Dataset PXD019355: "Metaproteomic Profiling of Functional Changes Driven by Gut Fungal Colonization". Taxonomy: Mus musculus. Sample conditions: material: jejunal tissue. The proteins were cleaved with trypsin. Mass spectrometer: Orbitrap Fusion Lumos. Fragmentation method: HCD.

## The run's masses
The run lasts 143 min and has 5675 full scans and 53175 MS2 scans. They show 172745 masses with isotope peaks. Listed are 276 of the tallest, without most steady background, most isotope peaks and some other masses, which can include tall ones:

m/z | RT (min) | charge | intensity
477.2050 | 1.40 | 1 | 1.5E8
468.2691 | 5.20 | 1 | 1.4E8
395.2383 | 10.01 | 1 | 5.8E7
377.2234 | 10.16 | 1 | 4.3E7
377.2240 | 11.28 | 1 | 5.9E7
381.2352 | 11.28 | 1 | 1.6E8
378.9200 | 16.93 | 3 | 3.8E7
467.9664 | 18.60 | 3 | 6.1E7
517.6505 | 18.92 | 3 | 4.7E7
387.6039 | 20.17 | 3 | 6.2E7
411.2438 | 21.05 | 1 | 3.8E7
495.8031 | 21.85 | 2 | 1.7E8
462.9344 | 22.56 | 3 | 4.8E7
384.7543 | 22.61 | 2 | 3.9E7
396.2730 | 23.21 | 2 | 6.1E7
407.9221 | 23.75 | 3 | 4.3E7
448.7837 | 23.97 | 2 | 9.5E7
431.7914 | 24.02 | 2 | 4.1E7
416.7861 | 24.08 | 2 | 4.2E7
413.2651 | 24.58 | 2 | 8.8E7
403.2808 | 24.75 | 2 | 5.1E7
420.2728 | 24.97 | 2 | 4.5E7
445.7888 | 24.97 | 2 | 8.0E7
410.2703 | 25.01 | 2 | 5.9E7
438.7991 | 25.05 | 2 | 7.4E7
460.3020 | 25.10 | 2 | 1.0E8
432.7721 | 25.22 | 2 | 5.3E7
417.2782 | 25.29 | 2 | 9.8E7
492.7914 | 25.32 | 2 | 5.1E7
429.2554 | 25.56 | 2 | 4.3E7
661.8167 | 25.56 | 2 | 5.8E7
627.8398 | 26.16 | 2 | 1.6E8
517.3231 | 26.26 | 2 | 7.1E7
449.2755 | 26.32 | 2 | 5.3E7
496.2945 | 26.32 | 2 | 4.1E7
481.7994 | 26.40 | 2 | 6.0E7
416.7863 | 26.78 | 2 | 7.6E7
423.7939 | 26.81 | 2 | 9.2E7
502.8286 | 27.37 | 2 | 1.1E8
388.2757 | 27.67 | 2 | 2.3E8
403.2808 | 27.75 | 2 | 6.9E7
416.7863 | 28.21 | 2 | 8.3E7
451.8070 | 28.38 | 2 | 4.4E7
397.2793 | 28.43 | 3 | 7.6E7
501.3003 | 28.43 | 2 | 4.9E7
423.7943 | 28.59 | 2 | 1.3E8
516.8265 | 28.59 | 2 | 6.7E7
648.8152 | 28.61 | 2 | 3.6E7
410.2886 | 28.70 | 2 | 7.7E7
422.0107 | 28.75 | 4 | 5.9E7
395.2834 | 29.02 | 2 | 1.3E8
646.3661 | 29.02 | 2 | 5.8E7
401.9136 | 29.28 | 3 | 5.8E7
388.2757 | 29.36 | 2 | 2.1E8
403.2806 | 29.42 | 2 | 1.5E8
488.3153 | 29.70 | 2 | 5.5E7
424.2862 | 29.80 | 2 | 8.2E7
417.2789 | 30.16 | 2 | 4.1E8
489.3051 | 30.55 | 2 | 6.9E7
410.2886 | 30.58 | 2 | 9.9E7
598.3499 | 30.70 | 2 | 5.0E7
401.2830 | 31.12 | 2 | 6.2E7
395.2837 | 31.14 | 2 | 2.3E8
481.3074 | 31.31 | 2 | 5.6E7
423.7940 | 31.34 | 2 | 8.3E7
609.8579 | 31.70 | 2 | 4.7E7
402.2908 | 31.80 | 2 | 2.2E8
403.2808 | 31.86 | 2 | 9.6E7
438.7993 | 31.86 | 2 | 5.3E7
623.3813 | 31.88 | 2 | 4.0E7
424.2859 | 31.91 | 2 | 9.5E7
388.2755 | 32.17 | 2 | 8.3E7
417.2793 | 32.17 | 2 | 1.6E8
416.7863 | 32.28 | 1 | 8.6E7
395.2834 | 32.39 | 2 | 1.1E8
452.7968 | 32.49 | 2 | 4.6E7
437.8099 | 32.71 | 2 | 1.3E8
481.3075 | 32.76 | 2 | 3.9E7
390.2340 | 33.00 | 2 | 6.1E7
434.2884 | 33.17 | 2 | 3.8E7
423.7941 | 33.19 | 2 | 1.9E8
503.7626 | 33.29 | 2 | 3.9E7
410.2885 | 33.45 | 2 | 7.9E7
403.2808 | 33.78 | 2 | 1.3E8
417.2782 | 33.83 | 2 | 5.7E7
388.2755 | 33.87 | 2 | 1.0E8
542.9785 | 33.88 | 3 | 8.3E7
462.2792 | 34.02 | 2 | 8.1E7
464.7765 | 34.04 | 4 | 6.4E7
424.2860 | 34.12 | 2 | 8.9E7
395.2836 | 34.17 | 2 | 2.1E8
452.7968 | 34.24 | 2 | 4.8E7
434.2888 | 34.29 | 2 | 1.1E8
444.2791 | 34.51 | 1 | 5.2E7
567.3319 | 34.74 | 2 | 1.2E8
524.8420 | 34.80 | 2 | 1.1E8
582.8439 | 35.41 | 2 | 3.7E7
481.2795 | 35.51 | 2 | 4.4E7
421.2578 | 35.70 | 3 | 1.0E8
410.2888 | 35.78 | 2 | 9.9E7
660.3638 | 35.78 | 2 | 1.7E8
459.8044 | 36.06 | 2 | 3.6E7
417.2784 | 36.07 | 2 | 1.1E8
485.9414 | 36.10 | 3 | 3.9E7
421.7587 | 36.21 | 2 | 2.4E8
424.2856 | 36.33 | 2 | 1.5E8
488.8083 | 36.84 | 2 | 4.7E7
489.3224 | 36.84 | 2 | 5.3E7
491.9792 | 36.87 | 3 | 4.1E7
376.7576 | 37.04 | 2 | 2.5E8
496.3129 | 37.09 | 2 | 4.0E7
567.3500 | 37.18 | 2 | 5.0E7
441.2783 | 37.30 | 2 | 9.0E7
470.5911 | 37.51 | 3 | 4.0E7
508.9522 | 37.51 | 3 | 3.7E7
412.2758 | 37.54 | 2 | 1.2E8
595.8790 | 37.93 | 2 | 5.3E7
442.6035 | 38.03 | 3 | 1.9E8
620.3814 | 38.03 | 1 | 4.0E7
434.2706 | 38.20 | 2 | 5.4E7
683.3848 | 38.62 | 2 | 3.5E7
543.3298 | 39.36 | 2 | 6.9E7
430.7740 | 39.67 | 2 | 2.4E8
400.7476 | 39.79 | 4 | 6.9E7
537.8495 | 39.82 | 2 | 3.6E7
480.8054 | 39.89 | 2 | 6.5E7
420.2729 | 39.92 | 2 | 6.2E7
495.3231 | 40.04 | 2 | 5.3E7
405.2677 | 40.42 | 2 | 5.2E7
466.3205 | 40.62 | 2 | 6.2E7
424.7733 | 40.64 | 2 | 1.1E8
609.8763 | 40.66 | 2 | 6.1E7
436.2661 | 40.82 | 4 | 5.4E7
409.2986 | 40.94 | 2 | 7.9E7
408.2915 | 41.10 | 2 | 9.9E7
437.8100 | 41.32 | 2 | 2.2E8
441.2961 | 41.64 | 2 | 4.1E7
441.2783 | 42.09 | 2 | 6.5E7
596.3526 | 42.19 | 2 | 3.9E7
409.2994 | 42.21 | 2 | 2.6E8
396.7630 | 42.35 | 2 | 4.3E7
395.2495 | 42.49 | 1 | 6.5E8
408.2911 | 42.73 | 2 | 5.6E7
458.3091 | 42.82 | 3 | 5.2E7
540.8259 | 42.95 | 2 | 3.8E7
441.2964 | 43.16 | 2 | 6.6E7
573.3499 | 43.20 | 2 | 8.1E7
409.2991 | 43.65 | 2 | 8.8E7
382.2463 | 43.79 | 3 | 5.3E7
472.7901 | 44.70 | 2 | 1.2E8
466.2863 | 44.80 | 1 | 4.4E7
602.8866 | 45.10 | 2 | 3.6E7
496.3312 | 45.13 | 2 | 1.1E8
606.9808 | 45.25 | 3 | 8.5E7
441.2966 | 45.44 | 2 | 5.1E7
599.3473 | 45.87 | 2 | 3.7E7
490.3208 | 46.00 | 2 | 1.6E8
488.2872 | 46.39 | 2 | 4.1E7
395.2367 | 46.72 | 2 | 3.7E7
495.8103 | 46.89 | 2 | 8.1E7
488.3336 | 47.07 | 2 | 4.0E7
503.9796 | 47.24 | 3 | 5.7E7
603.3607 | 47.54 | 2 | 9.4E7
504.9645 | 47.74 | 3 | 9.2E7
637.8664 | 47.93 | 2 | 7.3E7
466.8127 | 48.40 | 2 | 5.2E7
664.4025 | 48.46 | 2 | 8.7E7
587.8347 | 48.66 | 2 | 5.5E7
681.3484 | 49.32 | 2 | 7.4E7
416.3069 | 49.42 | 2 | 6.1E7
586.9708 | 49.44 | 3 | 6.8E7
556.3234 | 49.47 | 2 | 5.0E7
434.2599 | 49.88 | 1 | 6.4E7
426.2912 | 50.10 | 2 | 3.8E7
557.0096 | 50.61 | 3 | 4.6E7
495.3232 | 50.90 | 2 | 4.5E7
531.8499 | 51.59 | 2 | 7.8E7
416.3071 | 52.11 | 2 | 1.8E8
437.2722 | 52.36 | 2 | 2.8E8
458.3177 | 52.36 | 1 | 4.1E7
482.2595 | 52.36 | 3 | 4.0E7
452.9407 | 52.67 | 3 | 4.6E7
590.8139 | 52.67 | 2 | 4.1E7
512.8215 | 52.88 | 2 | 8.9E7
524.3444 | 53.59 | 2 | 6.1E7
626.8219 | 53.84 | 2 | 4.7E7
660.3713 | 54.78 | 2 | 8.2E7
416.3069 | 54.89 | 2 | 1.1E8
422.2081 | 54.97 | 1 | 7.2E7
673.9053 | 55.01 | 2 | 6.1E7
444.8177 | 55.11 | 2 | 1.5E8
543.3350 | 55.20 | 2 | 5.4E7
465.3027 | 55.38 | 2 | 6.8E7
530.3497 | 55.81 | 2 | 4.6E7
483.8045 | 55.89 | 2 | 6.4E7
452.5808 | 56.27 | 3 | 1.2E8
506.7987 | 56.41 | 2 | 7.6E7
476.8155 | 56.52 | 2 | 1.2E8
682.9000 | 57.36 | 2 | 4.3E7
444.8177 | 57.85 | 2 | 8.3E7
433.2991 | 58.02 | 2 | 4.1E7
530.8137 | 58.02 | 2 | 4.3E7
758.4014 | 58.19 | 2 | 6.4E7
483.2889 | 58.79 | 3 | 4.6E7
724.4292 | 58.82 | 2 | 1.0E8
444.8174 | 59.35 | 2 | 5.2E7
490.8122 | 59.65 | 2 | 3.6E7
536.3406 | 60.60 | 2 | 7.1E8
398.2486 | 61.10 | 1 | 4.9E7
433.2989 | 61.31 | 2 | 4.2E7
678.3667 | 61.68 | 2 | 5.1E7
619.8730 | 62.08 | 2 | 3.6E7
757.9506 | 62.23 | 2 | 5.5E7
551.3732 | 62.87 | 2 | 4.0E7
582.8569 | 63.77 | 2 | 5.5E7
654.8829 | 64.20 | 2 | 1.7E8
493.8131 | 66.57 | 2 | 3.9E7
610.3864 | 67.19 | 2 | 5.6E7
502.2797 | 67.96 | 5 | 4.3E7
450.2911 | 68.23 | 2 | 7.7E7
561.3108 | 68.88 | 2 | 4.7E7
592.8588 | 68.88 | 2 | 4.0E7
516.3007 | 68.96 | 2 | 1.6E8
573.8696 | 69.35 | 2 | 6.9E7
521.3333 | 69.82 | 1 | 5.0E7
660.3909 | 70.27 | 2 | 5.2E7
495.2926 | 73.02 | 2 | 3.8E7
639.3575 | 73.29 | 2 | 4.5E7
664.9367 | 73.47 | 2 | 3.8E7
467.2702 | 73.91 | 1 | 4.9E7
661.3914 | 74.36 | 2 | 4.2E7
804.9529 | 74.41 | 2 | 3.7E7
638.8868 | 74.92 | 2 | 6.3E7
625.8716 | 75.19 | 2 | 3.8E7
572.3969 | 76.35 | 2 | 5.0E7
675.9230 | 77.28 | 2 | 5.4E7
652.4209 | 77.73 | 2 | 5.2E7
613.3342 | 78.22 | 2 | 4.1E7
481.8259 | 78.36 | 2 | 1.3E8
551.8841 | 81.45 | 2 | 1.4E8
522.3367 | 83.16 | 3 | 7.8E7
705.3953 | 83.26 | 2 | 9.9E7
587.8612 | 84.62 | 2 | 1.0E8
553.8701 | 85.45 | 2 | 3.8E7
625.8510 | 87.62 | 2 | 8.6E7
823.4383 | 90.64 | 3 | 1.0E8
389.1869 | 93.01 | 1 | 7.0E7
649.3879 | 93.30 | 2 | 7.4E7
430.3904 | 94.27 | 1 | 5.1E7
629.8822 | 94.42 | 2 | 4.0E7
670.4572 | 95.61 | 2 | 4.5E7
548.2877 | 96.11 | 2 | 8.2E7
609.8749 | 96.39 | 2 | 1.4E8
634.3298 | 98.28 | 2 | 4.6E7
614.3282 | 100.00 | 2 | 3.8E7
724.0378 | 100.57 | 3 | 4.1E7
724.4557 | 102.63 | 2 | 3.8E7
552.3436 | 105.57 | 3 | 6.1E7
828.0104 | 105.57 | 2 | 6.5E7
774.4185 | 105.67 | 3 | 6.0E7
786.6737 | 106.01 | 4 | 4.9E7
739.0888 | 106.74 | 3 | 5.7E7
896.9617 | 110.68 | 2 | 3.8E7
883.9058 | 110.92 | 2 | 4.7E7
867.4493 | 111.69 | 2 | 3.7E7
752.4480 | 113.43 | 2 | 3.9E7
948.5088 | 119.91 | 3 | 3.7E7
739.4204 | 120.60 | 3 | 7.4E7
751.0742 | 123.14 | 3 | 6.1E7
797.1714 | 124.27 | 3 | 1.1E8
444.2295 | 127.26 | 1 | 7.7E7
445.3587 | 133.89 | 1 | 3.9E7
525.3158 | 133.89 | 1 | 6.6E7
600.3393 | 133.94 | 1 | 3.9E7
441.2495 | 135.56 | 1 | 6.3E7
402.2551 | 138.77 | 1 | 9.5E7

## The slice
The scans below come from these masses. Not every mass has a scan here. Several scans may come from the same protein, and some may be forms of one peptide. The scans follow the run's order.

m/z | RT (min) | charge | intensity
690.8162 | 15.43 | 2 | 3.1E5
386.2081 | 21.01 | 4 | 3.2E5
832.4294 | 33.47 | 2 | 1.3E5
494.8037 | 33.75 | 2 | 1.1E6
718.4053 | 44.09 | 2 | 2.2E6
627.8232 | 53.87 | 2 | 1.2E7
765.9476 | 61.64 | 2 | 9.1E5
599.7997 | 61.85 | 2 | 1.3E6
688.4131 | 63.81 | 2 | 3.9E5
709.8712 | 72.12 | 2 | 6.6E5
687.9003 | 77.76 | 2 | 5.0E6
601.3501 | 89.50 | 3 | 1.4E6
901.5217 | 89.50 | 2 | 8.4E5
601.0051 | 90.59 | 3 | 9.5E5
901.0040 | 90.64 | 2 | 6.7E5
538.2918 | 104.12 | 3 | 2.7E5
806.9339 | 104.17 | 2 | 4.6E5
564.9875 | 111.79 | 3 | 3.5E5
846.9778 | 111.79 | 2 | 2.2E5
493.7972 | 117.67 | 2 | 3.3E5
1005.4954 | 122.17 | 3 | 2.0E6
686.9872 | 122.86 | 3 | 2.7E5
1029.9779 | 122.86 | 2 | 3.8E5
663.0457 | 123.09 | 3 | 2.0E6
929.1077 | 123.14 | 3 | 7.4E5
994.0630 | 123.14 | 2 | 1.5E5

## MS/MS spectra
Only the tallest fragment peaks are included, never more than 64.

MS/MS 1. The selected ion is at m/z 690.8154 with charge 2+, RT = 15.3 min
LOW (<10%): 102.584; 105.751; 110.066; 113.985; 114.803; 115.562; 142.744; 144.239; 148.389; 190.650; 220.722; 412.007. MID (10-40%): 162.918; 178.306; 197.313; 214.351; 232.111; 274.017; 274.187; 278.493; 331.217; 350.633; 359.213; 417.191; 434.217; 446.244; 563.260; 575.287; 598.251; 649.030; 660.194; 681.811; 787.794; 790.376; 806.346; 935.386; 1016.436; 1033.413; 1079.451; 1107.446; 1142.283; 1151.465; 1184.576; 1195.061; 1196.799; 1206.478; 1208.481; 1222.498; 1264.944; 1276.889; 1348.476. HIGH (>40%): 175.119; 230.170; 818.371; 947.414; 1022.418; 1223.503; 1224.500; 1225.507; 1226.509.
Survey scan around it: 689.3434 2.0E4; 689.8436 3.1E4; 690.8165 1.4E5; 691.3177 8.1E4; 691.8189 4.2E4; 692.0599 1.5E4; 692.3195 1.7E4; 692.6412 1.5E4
Fragment matches:
- y1, 175.119
- cleaved tag, 230.170
- y2, 274.187
- a1, 331.217
- b1, 359.213
- y3-NH3, 417.191
- y3, 434.217
- b2, 446.244
- y4, 563.260
- b3, 575.287
- precursor-H2O^2, 681.811
- a5, 790.376
- y6, 806.346
- b5, 818.371
- y7, 935.386
- b6, 947.414
- y8, 1022.418
- a7, 1079.451
- b7, 1107.446
Best hit: [TMT6plex]-ESENEEC[Carbamidomethyl]VR - secure

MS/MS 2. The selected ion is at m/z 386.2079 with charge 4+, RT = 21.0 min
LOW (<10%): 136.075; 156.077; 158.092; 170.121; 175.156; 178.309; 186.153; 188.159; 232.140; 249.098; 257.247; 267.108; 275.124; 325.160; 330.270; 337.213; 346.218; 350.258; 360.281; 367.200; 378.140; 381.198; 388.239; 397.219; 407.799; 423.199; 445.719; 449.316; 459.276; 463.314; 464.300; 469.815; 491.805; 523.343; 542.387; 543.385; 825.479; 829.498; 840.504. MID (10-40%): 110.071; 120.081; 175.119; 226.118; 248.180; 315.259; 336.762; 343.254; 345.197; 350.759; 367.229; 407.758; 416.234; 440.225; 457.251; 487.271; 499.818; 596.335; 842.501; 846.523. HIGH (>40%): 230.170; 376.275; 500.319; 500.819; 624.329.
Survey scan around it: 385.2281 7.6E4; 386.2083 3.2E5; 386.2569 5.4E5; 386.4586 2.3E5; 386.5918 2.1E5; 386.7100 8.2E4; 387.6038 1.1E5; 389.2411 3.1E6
Fragment matches:
- imm(H), 110.071
- imm(F), 120.081
- cleaved tag, 230.170
- b1, 345.197
- y1, 376.275
- b5^2, 381.198
- a2, 388.239
- b2, 416.234
- b6^2, 445.719
- a3, 459.276
- b3, 487.271
- y2, 523.343
- a4, 596.335
- b4, 624.329
Best hit: [TMT6plex]-DAAHHEEFK[TMT6plex] - secure

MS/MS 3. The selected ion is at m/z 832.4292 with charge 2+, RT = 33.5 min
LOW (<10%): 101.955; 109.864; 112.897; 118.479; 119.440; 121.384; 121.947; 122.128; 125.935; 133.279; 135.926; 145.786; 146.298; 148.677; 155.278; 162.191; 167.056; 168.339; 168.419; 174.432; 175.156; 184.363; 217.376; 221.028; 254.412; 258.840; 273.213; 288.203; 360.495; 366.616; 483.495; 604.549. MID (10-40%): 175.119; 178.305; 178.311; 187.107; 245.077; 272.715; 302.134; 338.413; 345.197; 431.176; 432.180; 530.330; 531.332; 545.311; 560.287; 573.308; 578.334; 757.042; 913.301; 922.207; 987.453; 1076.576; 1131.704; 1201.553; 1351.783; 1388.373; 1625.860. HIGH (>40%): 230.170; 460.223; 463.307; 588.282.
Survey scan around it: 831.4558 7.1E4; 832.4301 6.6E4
Fragment matches:
- cleaved tag, 230.170
- internal VDS, 302.134
- b1, 345.197
- b2, 460.223
- y2, 463.307
- a3, 560.287
- y3, 578.334
- b3, 588.282
- b8, 987.453
- y9, 1076.576
- b10, 1201.553
Best hit: [TMT6plex]-DDQPSSGAVDSK[TMT6plex] - secure

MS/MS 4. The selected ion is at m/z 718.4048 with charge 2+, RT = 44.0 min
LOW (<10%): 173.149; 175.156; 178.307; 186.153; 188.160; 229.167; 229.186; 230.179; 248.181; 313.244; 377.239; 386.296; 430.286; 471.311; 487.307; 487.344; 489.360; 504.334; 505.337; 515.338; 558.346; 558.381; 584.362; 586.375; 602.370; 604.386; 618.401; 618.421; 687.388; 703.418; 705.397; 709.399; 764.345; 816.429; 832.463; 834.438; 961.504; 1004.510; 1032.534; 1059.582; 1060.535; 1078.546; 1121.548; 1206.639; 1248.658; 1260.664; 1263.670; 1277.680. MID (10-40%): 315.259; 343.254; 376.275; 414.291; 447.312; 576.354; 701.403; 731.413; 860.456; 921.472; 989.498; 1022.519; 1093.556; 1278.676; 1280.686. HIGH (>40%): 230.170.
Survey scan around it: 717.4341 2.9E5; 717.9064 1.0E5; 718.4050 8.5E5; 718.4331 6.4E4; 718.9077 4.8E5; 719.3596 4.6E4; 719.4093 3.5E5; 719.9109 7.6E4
Fragment matches:
- cleaved tag, 230.170
- a1, 315.259
- b1, 343.254
- y1, 376.275
- a2, 386.296
- b2, 414.291
- y2-NH3, 430.286
- y2, 447.312
- a3, 487.344
- b3, 515.338
- y3-H2O, 558.346
- y3, 576.354
- b4-H2O, 584.362
- b4, 602.370
- y4-H2O, 687.388
- a5, 703.418
- y4, 705.397
- precursor-H2O^2, 709.399
- b5, 731.413
- y5-H2O, 816.429
- a6, 832.463
- y5, 834.438
- b6, 860.456
- y6, 921.472
- a7, 961.504
- b7, 989.498
- y7-H2O, 1004.510
- y7, 1022.519
- a8, 1032.534
- b8, 1060.535
- y8, 1093.556
Best hit: [TMT6plex]-LATSEEEAK[TMT6plex] - secure

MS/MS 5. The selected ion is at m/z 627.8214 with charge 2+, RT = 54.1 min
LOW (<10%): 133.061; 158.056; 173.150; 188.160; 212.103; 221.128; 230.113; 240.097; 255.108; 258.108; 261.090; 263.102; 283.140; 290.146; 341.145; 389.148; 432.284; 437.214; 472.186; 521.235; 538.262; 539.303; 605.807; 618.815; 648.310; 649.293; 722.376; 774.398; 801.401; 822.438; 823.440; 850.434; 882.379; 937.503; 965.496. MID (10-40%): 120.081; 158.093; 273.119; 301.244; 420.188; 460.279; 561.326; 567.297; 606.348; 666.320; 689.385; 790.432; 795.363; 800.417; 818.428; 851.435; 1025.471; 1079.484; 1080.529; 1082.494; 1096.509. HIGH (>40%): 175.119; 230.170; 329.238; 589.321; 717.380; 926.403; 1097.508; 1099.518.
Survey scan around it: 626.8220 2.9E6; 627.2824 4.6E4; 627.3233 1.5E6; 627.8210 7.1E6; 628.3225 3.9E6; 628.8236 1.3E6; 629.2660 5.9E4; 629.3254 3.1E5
Fragment matches:
- imm(F), 120.081
- y1-NH3, 158.093
- y1, 175.119
- internal QT-H2O, 212.103
- internal QT, 230.113
- cleaved tag, 230.170
- internal EQ-H2O, 240.097
- internal EQ, 258.108
- internal ME, 261.090
- internal FD, 263.102
- y2-NH3, 273.119
- y2, 290.146
- a1, 301.244
- b1, 329.238
- internal MEQ, 389.148
- y3-NH3, 420.188
- a2, 432.284
- y3, 437.214
- b2, 460.279
- y4-NH3, 521.235
- y4, 538.262
- a3, 561.326
- b3, 589.321
- precursor-H2O^2, 618.815
- y5-H2O, 648.310
- y5-NH3, 649.293
- y5, 666.320
- a4, 689.385
- b4, 717.380
- a5, 790.432
- y6, 795.363
- b5-H2O, 800.417
- b5-NH3, 801.401
- b5, 818.428
- y7, 926.403
- a6, 937.503
- b6, 965.496
- b7, 1080.529
Best hit: [TMT6plex]-VMEQTFDR - secure

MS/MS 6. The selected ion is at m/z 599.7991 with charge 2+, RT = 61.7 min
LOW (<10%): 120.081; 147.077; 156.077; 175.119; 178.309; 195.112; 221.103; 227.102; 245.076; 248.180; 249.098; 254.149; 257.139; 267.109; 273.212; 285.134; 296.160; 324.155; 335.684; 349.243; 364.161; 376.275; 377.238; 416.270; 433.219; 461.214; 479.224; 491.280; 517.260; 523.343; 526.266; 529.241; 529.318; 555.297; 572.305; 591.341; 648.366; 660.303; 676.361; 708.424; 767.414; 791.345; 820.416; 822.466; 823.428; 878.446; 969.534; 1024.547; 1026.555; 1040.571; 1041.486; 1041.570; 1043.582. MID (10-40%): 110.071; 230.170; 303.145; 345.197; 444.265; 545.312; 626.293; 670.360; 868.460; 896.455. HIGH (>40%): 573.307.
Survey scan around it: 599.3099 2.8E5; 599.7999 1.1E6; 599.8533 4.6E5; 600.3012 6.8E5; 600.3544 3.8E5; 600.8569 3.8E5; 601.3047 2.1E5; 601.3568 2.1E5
Fragment matches:
- imm(H), 110.071
- imm(F), 120.081
- internal PP, 195.112
- internal EP, 227.102
- cleaved tag, 230.170
- internal EH-H2O, 249.098
- internal EH, 267.109
- y2-H2O, 285.134
- y2, 303.145
- internal EPP, 324.155
- b1, 345.197
- internal PEH, 364.161
- a2, 416.270
- b2, 444.265
- internal PPEH, 461.214
- b7^2, 517.260
- y4, 529.241
- a3, 545.312
- b3-H2O, 555.297
- b3, 573.307
- y5, 626.293
- b4, 670.360
- b5, 767.414
- a6, 868.460
- b6-H2O, 878.446
- b6, 896.455
Best hit: [TMT6plex]-DVEPPEHF - secure

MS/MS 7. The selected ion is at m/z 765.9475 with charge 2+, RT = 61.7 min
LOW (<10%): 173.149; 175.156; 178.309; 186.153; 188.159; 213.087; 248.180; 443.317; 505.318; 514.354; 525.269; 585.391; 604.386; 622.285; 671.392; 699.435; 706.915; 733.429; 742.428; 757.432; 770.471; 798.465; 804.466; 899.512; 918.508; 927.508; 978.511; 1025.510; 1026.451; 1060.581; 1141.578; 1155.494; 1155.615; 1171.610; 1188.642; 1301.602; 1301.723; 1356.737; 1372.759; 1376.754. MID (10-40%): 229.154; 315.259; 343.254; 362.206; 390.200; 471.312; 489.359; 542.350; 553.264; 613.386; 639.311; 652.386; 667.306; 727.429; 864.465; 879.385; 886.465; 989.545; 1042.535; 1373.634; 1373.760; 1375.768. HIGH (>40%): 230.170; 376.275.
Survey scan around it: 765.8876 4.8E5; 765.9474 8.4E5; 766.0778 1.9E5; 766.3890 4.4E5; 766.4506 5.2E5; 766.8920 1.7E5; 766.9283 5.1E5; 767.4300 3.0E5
Fragment matches:
- cleaved tag, 230.170
- a1, 315.259
- b1, 343.254
- y1, 376.275
- a2, 443.317
- b2, 471.312
- y2, 489.359
- a3, 514.354
- b3, 542.350
- a4, 585.391
- y3, 604.386
- b4, 613.386
- a5, 699.435
- b5, 727.429
- y4, 733.429
- precursor-NH3^2, 757.432
- a6, 770.471
- b6, 798.465
- y5, 804.466
- a7, 899.512
- y6, 918.508
- b7, 927.508
- y7, 989.545
- b8-NH3, 1025.510
- b8, 1042.535
- y8, 1060.581
- b9, 1155.615
- y9-NH3, 1171.610
- y9, 1188.642
Best hit: [TMT6plex]-LQAANAEDIK[TMT6plex] - secure

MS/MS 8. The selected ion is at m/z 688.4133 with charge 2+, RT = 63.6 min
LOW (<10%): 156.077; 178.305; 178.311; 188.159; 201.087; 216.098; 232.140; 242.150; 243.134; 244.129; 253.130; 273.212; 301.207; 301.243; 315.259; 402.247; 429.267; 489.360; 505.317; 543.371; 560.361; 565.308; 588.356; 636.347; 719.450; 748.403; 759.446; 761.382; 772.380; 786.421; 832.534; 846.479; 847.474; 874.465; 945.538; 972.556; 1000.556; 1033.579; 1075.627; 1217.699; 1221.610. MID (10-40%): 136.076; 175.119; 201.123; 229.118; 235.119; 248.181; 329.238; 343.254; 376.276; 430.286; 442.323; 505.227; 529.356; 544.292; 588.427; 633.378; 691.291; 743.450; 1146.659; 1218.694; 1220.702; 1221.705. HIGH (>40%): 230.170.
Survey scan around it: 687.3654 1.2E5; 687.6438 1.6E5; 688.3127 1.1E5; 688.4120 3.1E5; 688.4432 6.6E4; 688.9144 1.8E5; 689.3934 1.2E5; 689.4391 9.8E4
Fragment matches:
- cleaved tag, 230.170
- a1, 273.212
- b1, 301.207
- y1, 376.276
- b2, 429.267
- y2, 489.360
- b3, 544.292
- y4, 719.450
- b5, 786.421
- y5, 832.534
- a7, 972.556
- b7, 1000.556
- y7, 1075.627
Best hit: [TMT6plex]-AQDIETLK[TMT6plex] - probable
Likely co-fragmented peptide: [TMT6plex]-LSVVDQEK[TMT6plex] (2+, m/z 688.41): b2 430.286, y2 505.317, b3 529.356, y3 633.378, b5 743.450, y4 748.403, y5 847.474, y7 1033.579

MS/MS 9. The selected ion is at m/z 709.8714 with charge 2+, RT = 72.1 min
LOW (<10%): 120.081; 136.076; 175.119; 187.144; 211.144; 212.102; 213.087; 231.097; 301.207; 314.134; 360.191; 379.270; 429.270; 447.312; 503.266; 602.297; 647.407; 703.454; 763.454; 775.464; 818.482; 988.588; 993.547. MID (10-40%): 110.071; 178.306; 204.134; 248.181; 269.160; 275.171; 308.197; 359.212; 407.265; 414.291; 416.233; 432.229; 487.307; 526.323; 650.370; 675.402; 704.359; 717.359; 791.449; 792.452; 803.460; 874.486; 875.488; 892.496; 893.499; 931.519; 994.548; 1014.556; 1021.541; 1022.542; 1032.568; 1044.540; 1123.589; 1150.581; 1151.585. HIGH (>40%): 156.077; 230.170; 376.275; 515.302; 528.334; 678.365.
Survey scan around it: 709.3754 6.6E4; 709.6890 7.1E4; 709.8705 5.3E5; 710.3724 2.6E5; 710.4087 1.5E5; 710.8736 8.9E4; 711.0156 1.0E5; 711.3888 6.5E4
Fragment matches:
- imm(H), 110.071
- imm(Y), 136.076
- y1, 156.077
- cleaved tag, 230.170
- y2, 269.160
- b1, 359.212
- b2, 416.233
- a3, 487.307
- b3, 515.302
- a4, 650.370
- b4, 678.365
- a5, 763.454
- b5, 791.449
- b6-H2O, 874.486
- b6-H2O isotope, 875.488
- b6, 892.496
- a7, 993.547
- b7, 1021.541
- b8, 1150.581
Best hit: [TMT6plex]-EGVYITEEIH - secure

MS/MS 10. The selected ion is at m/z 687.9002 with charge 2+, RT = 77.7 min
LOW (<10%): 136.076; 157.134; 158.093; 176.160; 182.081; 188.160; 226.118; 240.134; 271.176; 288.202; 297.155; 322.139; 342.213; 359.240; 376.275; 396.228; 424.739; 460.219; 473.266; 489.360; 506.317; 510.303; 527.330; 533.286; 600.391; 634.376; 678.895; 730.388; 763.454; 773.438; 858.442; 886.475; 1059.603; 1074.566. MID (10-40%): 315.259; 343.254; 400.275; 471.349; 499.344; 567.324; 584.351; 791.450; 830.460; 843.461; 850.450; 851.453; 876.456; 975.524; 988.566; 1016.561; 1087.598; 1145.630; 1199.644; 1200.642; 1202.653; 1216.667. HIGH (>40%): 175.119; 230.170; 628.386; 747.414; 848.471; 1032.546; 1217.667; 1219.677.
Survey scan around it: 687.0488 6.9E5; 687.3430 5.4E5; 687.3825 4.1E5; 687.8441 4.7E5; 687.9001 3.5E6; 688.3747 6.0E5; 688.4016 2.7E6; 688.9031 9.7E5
Fragment matches:
- imm(Y), 136.076
- y1-NH3, 158.093
- y1, 175.119
- internal GPA, 226.118
- cleaved tag, 230.170
- internal PAA, 240.134
- y2-NH3, 271.176
- y2, 288.202
- internal GPAA, 297.155
- a1, 315.259
- y3-NH3, 342.213
- b1, 343.254
- y3, 359.240
- b2, 400.275
- a3, 471.349
- b3, 499.344
- y5-NH3, 510.303
- y5, 527.330
- y6-NH3, 567.324
- y6, 584.351
- a4, 600.391
- b4, 628.386
- precursor-H2O^2, 678.895
- y7-NH3, 730.388
- y7, 747.414
- a5, 763.454
- b5-H2O, 773.438
- b5, 791.450
- b6-H2O, 830.460
- b6, 848.471
- y8-H2O, 858.442
- y8, 876.456
- y9, 975.524
- a8, 988.566
- b8, 1016.561
- y10, 1032.546
- a9, 1059.603
- b9, 1087.598
Best hit: [TMT6plex]-LGVEYGPAAIR - secure

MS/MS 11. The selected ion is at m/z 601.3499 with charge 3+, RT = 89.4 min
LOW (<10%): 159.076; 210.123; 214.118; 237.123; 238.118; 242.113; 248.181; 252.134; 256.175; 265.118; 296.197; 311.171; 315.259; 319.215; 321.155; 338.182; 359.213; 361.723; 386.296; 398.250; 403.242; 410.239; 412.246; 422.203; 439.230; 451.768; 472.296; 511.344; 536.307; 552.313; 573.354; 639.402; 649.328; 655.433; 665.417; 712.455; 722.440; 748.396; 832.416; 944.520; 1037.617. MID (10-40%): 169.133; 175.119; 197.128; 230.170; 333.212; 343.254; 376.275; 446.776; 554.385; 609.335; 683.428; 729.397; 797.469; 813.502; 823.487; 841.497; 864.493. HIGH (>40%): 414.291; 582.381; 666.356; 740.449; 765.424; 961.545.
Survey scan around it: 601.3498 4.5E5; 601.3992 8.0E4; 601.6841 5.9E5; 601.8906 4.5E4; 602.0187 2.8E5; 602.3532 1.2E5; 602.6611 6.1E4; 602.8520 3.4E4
Fragment matches:
- internal TG, 159.076
- internal PV-CO, 169.133
- y1, 175.119
- internal PV, 197.128
- internal VGG, 214.118
- cleaved tag, 230.170
- internal TY-CO, 237.123
- internal TY, 265.118
- internal PVV, 296.197
- a1, 315.259
- y2-NH3, 321.155
- y2, 338.182
- b1, 343.254
- a2, 386.296
- internal PVVGG, 410.239
- b2, 414.291
- y3-NH3, 422.203
- y3, 439.230
- b3, 511.344
- y4, 552.313
- a4, 554.385
- b4, 582.381
- y5, 609.335
- y6-NH3, 649.328
- a5, 655.433
- b5-H2O, 665.417
- y6, 666.356
- b5, 683.428
- a6, 712.455
- b6-H2O, 722.440
- b6, 740.449
- y7-NH3, 748.396
- y7, 765.424
- a7, 813.502
- b7-H2O, 823.487
- b7, 841.497
- y8, 864.493
- y9-NH3, 944.520
- y9, 961.545
- b9, 1037.617
Best hit: [TMT6plex]-LAPATGTPVVGGLTYR - secure

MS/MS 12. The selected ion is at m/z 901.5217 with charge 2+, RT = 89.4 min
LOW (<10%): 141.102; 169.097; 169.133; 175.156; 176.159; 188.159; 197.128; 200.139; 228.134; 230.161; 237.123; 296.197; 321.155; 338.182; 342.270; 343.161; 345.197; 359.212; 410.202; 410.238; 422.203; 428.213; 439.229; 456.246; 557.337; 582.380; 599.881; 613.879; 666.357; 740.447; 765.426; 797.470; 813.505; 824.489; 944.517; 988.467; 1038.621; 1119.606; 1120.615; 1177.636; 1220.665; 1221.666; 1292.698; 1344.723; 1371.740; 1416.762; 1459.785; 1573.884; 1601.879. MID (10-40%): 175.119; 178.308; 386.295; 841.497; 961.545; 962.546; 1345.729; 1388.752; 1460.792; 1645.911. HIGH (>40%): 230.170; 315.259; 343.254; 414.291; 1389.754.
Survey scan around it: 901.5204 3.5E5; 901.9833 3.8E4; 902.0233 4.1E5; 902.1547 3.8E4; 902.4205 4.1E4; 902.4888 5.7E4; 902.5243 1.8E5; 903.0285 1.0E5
Same neutral mass as scan 11, at another charge and at about the same time. The peaks in common include that scan's b6, b7, y1, y2, y3, y6, y7 and y9.
Fragment matches:
- internal AP-CO, 141.102
- internal AP, 169.097
- internal PV-CO, 169.133
- y1, 175.119
- internal PV, 197.128
- internal GGL, 228.134
- cleaved tag, 230.170
- internal PVV, 296.197
- a1, 315.259
- y2-NH3, 321.155
- y2, 338.182
- b1, 343.254
- a2, 386.295
- internal PVVGG, 410.238
- b2, 414.291
- y3-NH3, 422.203
- internal PATGT, 428.213
- y3, 439.229
- b4, 582.380
- y6, 666.357
- b6, 740.447
- y7, 765.426
- a7, 813.505
- b7, 841.497
- y9-NH3, 944.517
- y9, 961.545
- y11, 1119.606
- y12, 1220.665
- y14, 1388.752
- y15, 1459.785
Best hit: [TMT6plex]-LAPATGTPVVGGLTYR - secure

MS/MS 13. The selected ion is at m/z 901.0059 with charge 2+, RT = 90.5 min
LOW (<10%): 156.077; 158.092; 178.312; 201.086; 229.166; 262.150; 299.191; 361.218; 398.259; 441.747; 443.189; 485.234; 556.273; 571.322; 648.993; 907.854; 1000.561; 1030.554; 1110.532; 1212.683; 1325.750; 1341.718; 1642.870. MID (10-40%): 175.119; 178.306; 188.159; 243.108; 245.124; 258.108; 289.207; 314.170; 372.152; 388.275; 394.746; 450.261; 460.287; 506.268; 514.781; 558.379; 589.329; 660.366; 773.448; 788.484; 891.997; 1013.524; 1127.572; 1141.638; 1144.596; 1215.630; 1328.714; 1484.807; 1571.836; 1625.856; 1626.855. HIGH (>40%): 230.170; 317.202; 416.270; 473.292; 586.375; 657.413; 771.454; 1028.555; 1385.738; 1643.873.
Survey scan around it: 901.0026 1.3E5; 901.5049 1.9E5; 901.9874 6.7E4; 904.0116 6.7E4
Fragment matches:
- y1-NH3, 158.092
- y1, 175.119
- internal AE, 201.086
- cleaved tag, 230.170
- internal NQ, 243.108
- y2-NH3, 245.124
- internal QE, 258.108
- y2, 262.150
- a1, 289.207
- internal ELA, 314.170
- b1, 317.202
- y3, 361.218
- internal NQE, 372.152
- a2, 388.275
- b2-H2O, 398.259
- b2, 416.270
- internal ANQE, 443.189
- y4, 460.287
- b3, 473.292
- internal NQEL, 485.234
- a4, 558.379
- y5-H2O, 571.322
- b4, 586.375
- y5, 589.329
- b5, 657.413
- y6, 660.366
- b6, 771.454
- y7, 773.448
- precursor-H2O^2, 891.997
- a8, 1000.561
- y9-NH3, 1013.524
- b8, 1028.555
- y9, 1030.554
- y10-NH3, 1127.572
- b9, 1141.638
- y10, 1144.596
- b10, 1212.683
- y11, 1215.630
- y12, 1328.714
- b11, 1341.718
- y13, 1385.738
- y14, 1484.807
Best hit: [TMT6plex]-SVGLANQELAEVVSR - secure

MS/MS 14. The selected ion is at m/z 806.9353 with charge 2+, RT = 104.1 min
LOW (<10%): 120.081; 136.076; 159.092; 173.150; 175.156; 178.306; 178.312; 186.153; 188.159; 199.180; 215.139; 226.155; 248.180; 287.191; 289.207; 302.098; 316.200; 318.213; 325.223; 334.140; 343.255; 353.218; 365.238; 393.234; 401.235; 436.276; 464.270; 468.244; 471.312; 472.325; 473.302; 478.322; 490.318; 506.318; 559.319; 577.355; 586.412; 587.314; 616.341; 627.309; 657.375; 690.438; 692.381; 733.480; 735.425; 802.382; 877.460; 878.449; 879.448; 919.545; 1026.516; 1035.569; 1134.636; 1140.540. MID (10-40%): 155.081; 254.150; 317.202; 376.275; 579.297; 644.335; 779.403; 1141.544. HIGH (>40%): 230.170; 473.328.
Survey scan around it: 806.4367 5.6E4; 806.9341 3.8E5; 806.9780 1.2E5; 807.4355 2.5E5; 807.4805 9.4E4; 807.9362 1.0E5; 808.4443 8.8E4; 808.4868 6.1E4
Fragment matches:
- imm(F), 120.081
- cleaved tag, 230.170
- a1, 289.207
- b1, 317.202
- internal DAF, 334.140
- y1, 376.275
- a2, 436.276
- b2, 464.270
- y2, 473.328
- b3, 579.297
- b4, 692.381
- y4, 735.425
- b6, 878.449
- b8, 1140.540
Best hit: [TMT6plex]-SFDIDAFDPK[TMT6plex] - secure

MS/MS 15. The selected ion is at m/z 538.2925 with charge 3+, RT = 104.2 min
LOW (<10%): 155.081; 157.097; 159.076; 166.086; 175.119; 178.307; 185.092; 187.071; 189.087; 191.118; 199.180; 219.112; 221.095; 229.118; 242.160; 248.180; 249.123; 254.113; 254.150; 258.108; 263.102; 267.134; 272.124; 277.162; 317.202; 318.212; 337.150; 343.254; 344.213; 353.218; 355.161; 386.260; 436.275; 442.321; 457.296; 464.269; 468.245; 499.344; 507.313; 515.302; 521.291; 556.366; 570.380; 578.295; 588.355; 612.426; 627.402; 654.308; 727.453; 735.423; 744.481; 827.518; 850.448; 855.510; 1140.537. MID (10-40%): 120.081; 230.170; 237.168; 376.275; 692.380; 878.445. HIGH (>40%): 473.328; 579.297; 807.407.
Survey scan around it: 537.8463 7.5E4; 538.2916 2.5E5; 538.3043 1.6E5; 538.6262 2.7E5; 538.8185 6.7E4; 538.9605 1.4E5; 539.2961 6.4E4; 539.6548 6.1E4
Same neutral mass as scan 14, in a different charge state and at about the same time. Shared peaks include that scan's b2, b3, b4, b6, b8, y1, y2 and y4.
Fragment matches:
- imm(F), 120.081
- internal DA-CO, 159.076
- internal DA, 187.071
- internal AF-CO, 191.118
- internal AF, 219.112
- internal DI, 229.118
- cleaved tag, 230.170
- y2^2, 237.168
- internal FD, 263.102
- b1, 317.202
- y1, 376.275
- a2, 436.275
- b2, 464.269
- y2, 473.328
- b3, 579.297
- y3, 588.355
- b4, 692.380
- y4, 735.423
- b5, 807.407
- a6, 850.448
- b6, 878.445
- b8, 1140.537
Best hit: [TMT6plex]-SFDIDAFDPK[TMT6plex] - secure

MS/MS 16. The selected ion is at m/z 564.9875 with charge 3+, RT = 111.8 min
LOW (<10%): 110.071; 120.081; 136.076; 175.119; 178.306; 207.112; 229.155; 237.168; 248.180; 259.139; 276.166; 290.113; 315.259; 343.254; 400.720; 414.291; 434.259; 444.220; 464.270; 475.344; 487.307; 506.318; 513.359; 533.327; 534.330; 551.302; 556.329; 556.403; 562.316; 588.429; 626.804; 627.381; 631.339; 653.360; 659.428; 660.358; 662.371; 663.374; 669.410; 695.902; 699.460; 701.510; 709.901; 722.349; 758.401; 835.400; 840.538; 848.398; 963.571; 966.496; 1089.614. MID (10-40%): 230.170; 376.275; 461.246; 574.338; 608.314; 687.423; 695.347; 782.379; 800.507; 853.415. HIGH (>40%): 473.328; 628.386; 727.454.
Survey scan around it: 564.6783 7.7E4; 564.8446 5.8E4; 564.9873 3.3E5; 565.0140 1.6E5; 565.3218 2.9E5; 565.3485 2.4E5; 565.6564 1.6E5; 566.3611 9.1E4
Fragment matches:
- imm(F), 120.081
- y1, 175.119
- cleaved tag, 230.170
- y2-NH3, 259.139
- y2, 276.166
- a1, 315.259
- b1, 343.254
- b2, 414.291
- y4-NH3, 444.220
- y4, 461.246
- b3, 513.359
- y5, 608.314
- b4, 628.386
- y6, 695.347
- a5, 699.460
- b5, 727.454
- y7, 782.379
- y8-H2O, 835.400
- b6, 840.538
- y8, 853.415
- y9, 966.496
Best hit: [TMT6plex]-LAVDVIASSFGQTR - secure
Likely co-fragmented peptide: [TMT6plex]-GLSSLLYGSIPK[TMT6plex] (3+, m/z 565.01): y1 376.275, y2 473.328, b3 487.307, b4 574.338, b5 687.423, b6 800.507, b7 963.571

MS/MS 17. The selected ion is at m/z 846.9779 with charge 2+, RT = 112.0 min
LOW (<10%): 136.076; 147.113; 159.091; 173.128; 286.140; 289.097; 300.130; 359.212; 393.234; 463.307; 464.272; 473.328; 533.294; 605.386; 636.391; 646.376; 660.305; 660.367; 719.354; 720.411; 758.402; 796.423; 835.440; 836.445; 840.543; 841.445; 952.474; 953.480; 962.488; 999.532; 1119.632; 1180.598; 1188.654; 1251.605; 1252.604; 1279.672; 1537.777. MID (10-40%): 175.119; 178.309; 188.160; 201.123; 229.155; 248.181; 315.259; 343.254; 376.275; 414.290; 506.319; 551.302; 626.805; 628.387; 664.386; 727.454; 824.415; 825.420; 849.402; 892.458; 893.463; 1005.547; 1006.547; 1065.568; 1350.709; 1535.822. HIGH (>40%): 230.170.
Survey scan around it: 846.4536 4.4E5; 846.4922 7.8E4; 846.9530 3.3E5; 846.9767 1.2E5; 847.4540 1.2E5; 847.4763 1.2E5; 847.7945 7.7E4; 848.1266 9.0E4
Same neutral mass as scan 16, at another charge and at about the same time. Shared peaks include scan 16's b1, b2, b4, b5, b6 and y1.
Fragment matches:
- y1, 175.119
- cleaved tag, 230.170
- internal AVD, 286.140
- a1, 315.259
- b1, 343.254
- b2, 414.290
- y10^2, 533.294
- b4, 628.387
- b5, 727.454
- b6, 840.543
- y10, 1065.568
- y11, 1180.598
- y12, 1279.672
- y13, 1350.709
Best hit: [TMT6plex]-LAVDVIASSFGQTR - secure

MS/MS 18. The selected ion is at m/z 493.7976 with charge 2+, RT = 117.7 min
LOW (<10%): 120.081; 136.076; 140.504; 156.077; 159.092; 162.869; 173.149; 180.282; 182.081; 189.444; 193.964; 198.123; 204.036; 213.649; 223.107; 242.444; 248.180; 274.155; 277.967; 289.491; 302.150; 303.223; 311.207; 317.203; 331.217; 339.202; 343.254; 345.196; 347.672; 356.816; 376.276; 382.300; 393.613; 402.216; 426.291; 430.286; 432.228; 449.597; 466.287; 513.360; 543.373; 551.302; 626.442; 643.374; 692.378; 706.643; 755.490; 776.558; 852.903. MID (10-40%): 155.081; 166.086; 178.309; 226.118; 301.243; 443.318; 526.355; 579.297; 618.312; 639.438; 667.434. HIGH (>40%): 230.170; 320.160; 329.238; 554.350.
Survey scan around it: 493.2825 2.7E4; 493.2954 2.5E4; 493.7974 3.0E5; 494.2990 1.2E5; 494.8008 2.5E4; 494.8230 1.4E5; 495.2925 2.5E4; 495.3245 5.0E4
Fragment matches:
- imm(F), 120.081
- internal PG, 155.081
- y1, 166.086
- internal PQ-CO, 198.123
- y2, 223.107
- internal PQ, 226.118
- cleaved tag, 230.170
- a1, 301.243
- y3-H2O, 302.150
- y3, 320.160
- b1, 329.238
- internal PQL, 339.202
- b2, 426.291
- a3, 526.355
- b3, 554.350
- a4, 639.438
- b4, 667.434
Best hit: [TMT6plex]-VPQLPGF - secure

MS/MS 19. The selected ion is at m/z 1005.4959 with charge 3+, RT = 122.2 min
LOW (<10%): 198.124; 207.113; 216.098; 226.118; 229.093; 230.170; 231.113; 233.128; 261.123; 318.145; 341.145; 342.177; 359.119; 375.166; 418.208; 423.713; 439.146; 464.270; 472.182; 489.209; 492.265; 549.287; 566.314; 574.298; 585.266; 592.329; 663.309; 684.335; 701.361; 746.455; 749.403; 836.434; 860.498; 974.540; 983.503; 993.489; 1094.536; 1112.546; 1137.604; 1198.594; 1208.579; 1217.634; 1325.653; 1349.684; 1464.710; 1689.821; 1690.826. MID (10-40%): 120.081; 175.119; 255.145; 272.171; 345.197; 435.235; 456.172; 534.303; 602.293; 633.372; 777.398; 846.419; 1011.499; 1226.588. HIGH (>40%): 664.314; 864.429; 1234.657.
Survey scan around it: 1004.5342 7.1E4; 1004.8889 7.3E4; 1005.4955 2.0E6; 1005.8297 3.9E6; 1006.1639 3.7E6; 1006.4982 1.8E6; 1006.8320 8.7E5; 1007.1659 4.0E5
Fragment matches:
- imm(F), 120.081
- y1, 175.119
- internal PQ-CO, 198.124
- internal TN, 216.098
- internal PQ, 226.118
- internal NN, 229.093
- cleaved tag, 230.170
- internal PY-CO, 233.128
- y2-NH3, 255.145
- internal PY, 261.123
- y2, 272.171
- internal PQD, 341.145
- internal NNL, 342.177
- b1, 345.197
- internal QDD, 359.119
- internal PYN, 375.166
- y3-NH3, 418.208
- y3, 435.235
- internal PQDD, 456.172
- a2, 464.270
- internal PYNN, 489.209
- b2, 492.265
- y4, 534.303
- b3, 549.287
- internal PYNNL, 602.293
- y5, 633.372
- b4, 664.314
- internal PYNNLV, 701.361
- y6, 746.455
- a5, 749.403
- b5, 777.398
- a6, 836.434
- b6-H2O, 846.419
- y7, 860.498
- b6, 864.429
- y8, 974.540
- a7, 983.503
- b7-H2O, 993.489
- b7, 1011.499
- b8-H2O, 1094.536
- b8, 1112.546
- y9, 1137.604
- a9, 1198.594
- b9-H2O, 1208.579
- y10-NH3, 1217.634
- b9, 1226.588
- y10, 1234.657
- b10, 1325.653
- y11, 1349.684
- y12, 1464.710
- y14, 1689.821
- y14 isotope, 1690.826
Best hit: [TMT6plex]-DFGDLSFTNVPQDDPYNNLVVYPR - secure

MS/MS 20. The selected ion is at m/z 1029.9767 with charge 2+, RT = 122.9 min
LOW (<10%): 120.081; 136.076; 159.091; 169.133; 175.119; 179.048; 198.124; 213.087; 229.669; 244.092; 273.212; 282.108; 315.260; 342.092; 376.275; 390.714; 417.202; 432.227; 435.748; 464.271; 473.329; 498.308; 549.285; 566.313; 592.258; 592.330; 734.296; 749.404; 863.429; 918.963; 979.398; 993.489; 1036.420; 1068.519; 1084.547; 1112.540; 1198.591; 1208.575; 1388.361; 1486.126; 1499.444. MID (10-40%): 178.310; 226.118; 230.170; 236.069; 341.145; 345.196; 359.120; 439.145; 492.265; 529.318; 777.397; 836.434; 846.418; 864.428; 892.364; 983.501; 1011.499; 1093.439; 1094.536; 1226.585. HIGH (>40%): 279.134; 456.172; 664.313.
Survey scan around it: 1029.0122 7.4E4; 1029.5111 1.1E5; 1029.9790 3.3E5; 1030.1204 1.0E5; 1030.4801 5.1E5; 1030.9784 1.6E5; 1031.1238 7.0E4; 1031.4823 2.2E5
Relative to scan 19, this peptide measures about 955.53 Da lighter. Shared peaks include scan 19's b2, b3, b4, b5, b6, b7, b8 and b9. Moved by the same mass: scan 19's y10 to 279.134 (y2 here), y14 to 734.296 (y6 here).
Fragment matches:
- imm(F), 120.081
- imm(Y), 136.076
- internal PQ-CO, 198.124
- internal DP, 213.087
- internal PQ, 226.118
- cleaved tag, 230.170
- internal QD, 244.092
- y2, 279.134
- internal PQD, 341.145
- b1, 345.196
- internal QDD, 359.120
- internal PQDD, 456.172
- a2, 464.271
- b2, 492.265
- b3, 549.285
- b4, 664.313
- y6, 734.296
- a5, 749.404
- b5, 777.397
- a6, 836.434
- b6-H2O, 846.418
- b6, 864.428
- a7, 983.501
- b7-H2O, 993.489
- b7, 1011.499
- a8, 1084.547
- b8-H2O, 1094.536
- b8, 1112.540
- a9, 1198.591
- b9-H2O, 1208.575
- b9, 1226.585
Best hit: [TMT6plex]-DFGDLSFTNVPQDDPY - secure

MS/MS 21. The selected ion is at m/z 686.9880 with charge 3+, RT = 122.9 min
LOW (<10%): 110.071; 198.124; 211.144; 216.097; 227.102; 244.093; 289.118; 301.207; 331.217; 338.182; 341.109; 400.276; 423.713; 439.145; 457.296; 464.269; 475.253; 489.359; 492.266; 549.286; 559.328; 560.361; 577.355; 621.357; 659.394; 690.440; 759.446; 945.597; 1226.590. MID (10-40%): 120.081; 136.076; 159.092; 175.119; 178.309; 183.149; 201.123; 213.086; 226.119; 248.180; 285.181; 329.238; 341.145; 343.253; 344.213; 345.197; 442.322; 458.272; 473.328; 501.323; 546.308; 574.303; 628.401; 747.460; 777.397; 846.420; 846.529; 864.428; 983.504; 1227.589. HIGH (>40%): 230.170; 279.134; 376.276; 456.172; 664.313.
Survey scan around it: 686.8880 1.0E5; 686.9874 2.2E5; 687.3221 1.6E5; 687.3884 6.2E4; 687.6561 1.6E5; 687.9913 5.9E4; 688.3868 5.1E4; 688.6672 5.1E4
The same neutral mass as scan 20, in a different charge state and at about the same time. Recurring here: scan 20's b1, b2, b3, b4, b5, b6, b9 and y2.
Fragment matches:
- imm(F), 120.081
- imm(Y), 136.076
- cleaved tag, 230.170
- y2, 279.134
- internal PQD, 341.145
- b1, 345.197
- internal PQDD, 456.172
- a2, 464.269
- b2, 492.266
- b3, 549.286
- b4, 664.313
- b5, 777.397
- b6-H2O, 846.420
- b6, 864.428
- b9, 1226.590
Best hit: [TMT6plex]-DFGDLSFTNVPQDDPY - secure

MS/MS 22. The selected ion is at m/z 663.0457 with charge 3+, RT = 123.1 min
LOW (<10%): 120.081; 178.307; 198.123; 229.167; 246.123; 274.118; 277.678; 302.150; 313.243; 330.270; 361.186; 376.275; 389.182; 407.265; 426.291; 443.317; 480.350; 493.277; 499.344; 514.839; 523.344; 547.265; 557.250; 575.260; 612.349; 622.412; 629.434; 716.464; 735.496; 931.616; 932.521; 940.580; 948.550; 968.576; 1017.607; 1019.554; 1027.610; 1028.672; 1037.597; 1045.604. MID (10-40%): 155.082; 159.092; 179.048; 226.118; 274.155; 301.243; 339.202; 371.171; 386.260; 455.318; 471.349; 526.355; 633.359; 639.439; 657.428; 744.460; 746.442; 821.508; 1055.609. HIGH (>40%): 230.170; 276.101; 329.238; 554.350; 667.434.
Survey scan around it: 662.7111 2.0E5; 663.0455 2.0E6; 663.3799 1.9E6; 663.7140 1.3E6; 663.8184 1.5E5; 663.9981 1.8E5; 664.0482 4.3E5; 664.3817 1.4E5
Compared with scan 18, the neutral mass is about 1000.53 Da heavier. Shared peaks include scan 18's b1, b2, b3 and b4.
Fragment matches:
- imm(F), 120.081
- internal PG, 155.082
- imm(W), 159.092
- y1, 179.048
- internal PQ-CO, 198.123
- internal PQ, 226.118
- cleaved tag, 230.170
- internal SW-CO, 246.123
- internal SW, 274.118
- y2, 276.101
- a1, 301.243
- internal PGF, 302.150
- b1, 329.238
- internal PQL, 339.202
- internal PGFS, 389.182
- b2, 426.291
- internal K[TMT6plex]P, 455.318
- internal IK[TMT6plex], 471.349
- internal PQLPG, 493.277
- a3, 526.355
- b3, 554.350
- internal PGFSW, 575.260
- y3, 633.359
- a4, 639.439
- internal WIK[TMT6plex], 657.428
- b4, 667.434
- internal SWIK[TMT6plex], 744.460
- y4, 746.442
- b6, 821.508
- y5, 932.521
- a7, 940.580
- b7, 968.576
- y6, 1019.554
- a8, 1027.610
- b8-H2O, 1037.597
- b8, 1055.609
Best hit: [TMT6plex]-VPQLPGFSWIK[TMT6plex]PC[Carbamidomethyl] - secure

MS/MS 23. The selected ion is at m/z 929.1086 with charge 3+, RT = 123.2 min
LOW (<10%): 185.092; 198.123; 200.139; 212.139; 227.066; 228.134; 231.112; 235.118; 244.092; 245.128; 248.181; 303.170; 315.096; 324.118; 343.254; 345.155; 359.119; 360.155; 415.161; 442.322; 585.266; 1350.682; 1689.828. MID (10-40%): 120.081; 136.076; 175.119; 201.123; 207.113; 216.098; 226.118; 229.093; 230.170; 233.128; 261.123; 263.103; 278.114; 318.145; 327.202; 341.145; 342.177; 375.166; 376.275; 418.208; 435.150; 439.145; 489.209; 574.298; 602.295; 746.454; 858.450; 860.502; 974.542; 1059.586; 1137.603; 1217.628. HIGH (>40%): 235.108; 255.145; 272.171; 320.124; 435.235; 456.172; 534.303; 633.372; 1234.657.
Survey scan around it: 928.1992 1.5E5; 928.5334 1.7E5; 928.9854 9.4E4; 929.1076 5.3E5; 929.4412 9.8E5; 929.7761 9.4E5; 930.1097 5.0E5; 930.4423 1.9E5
Relative to scan 19, this peptide measures about 229.16 Da lighter. Recurring here: that scan's y4, y5, y6, y7, y8, y9, y10 and y14. Shifted by that mass: that scan's b2 to 263.103, b3 to 320.124, b4 to 435.150.
Fragment matches:
- imm(F), 120.081
- imm(Y), 136.076
- y1, 175.119
- internal PQ-CO, 198.123
- internal NL-CO, 200.139
- internal LS, 201.123
- internal TN, 216.098
- internal PQ, 226.118
- internal NL, 228.134
- internal NN, 229.093
- internal PY-CO, 233.128
- a2, 235.108
- internal QD, 244.092
- y2-NH3, 255.145
- internal PY, 261.123
- b2, 263.103
- y2, 272.171
- internal YN, 278.114
- b3, 320.124
- internal NLV, 327.202
- internal PQD, 341.145
- internal NNL, 342.177
- internal QDD, 359.119
- internal PYN, 375.166
- y3-NH3, 418.208
- b4, 435.150
- y3, 435.235
- internal PQDD, 456.172
- internal PYNN, 489.209
- y4, 534.303
- internal PYNNL, 602.295
- y5, 633.372
- y6, 746.454
- y7, 860.502
- y8, 974.542
- y9, 1137.603
- y10-NH3, 1217.628
- y10, 1234.657
- y14, 1689.828
Best hit: DFGDLSFTNVPQDDPYNNLVVYPR - secure

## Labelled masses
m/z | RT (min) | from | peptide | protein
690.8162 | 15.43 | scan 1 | [TMT6plex]-ESENEEC[Carbamidomethyl]VR | Arg2
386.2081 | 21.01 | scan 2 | [TMT6plex]-DAAHHEEFK[TMT6plex] | Nucb1
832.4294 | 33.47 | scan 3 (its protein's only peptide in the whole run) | [TMT6plex]-DDQPSSGAVDSK[TMT6plex] | Arhgap18 (rests on one peptide)
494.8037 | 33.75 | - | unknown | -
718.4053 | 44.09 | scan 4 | [TMT6plex]-LATSEEEAK[TMT6plex] | Arg2
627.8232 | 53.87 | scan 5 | [TMT6plex]-VMEQTFDR | Arg2
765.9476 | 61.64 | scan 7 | [TMT6plex]-LQAANAEDIK[TMT6plex] | Nucb1
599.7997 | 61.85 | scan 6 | [TMT6plex]-DVEPPEHF | Arg2
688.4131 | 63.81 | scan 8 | [TMT6plex]-AQDIETLK[TMT6plex] | Supt6h
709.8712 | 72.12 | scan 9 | [TMT6plex]-EGVYITEEIH | Arg2
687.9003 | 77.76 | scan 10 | [TMT6plex]-LGVEYGPAAIR | Arg2
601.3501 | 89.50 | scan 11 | [TMT6plex]-LAPATGTPVVGGLTYR | Arg2
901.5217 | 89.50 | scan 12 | [TMT6plex]-LAPATGTPVVGGLTYR | Arg2
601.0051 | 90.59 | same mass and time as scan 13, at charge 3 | [TMT6plex]-SVGLANQELAEVVSR | Arg2
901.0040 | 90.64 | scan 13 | [TMT6plex]-SVGLANQELAEVVSR | Arg2
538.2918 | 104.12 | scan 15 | [TMT6plex]-SFDIDAFDPK[TMT6plex] | Arg2
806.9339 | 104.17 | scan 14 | [TMT6plex]-SFDIDAFDPK[TMT6plex] | Arg2
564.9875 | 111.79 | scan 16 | [TMT6plex]-LAVDVIASSFGQTR | Arg2
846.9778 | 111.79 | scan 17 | [TMT6plex]-LAVDVIASSFGQTR | Arg2
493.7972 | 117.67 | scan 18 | [TMT6plex]-VPQLPGF | Arg2
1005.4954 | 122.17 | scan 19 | [TMT6plex]-DFGDLSFTNVPQDDPYNNLVVYPR | Arg2
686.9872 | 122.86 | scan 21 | [TMT6plex]-DFGDLSFTNVPQDDPY | Arg2
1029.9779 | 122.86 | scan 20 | [TMT6plex]-DFGDLSFTNVPQDDPY | Arg2
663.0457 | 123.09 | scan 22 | [TMT6plex]-VPQLPGFSWIK[TMT6plex]PC[Carbamidomethyl] | Arg2
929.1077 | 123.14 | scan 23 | DFGDLSFTNVPQDDPYNNLVVYPR | Arg2
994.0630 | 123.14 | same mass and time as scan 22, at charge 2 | [TMT6plex]-VPQLPGFSWIK[TMT6plex]PC[Carbamidomethyl] | Arg2

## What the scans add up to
- Scans 1, 4, 5, 6, 9, 10, 11, 12, 13, 14, 15, 16, 17, 18, 19, 20, 21, 22 and 23: 14 peptides of Arginase-2, mitochondrial (Arg2, O08691). These scans cover residues 40-50, 67-105, 175-187, 200-207, 230-237, 249-284, 301-309, 314-327 and 345-353 of its 354 residues.
- Scans 2 and 7: 2 peptides of Nucleobindin-1 (Nucb1, Q02819). These scans cover residues 71-80 and 168-176 of its 459 residues.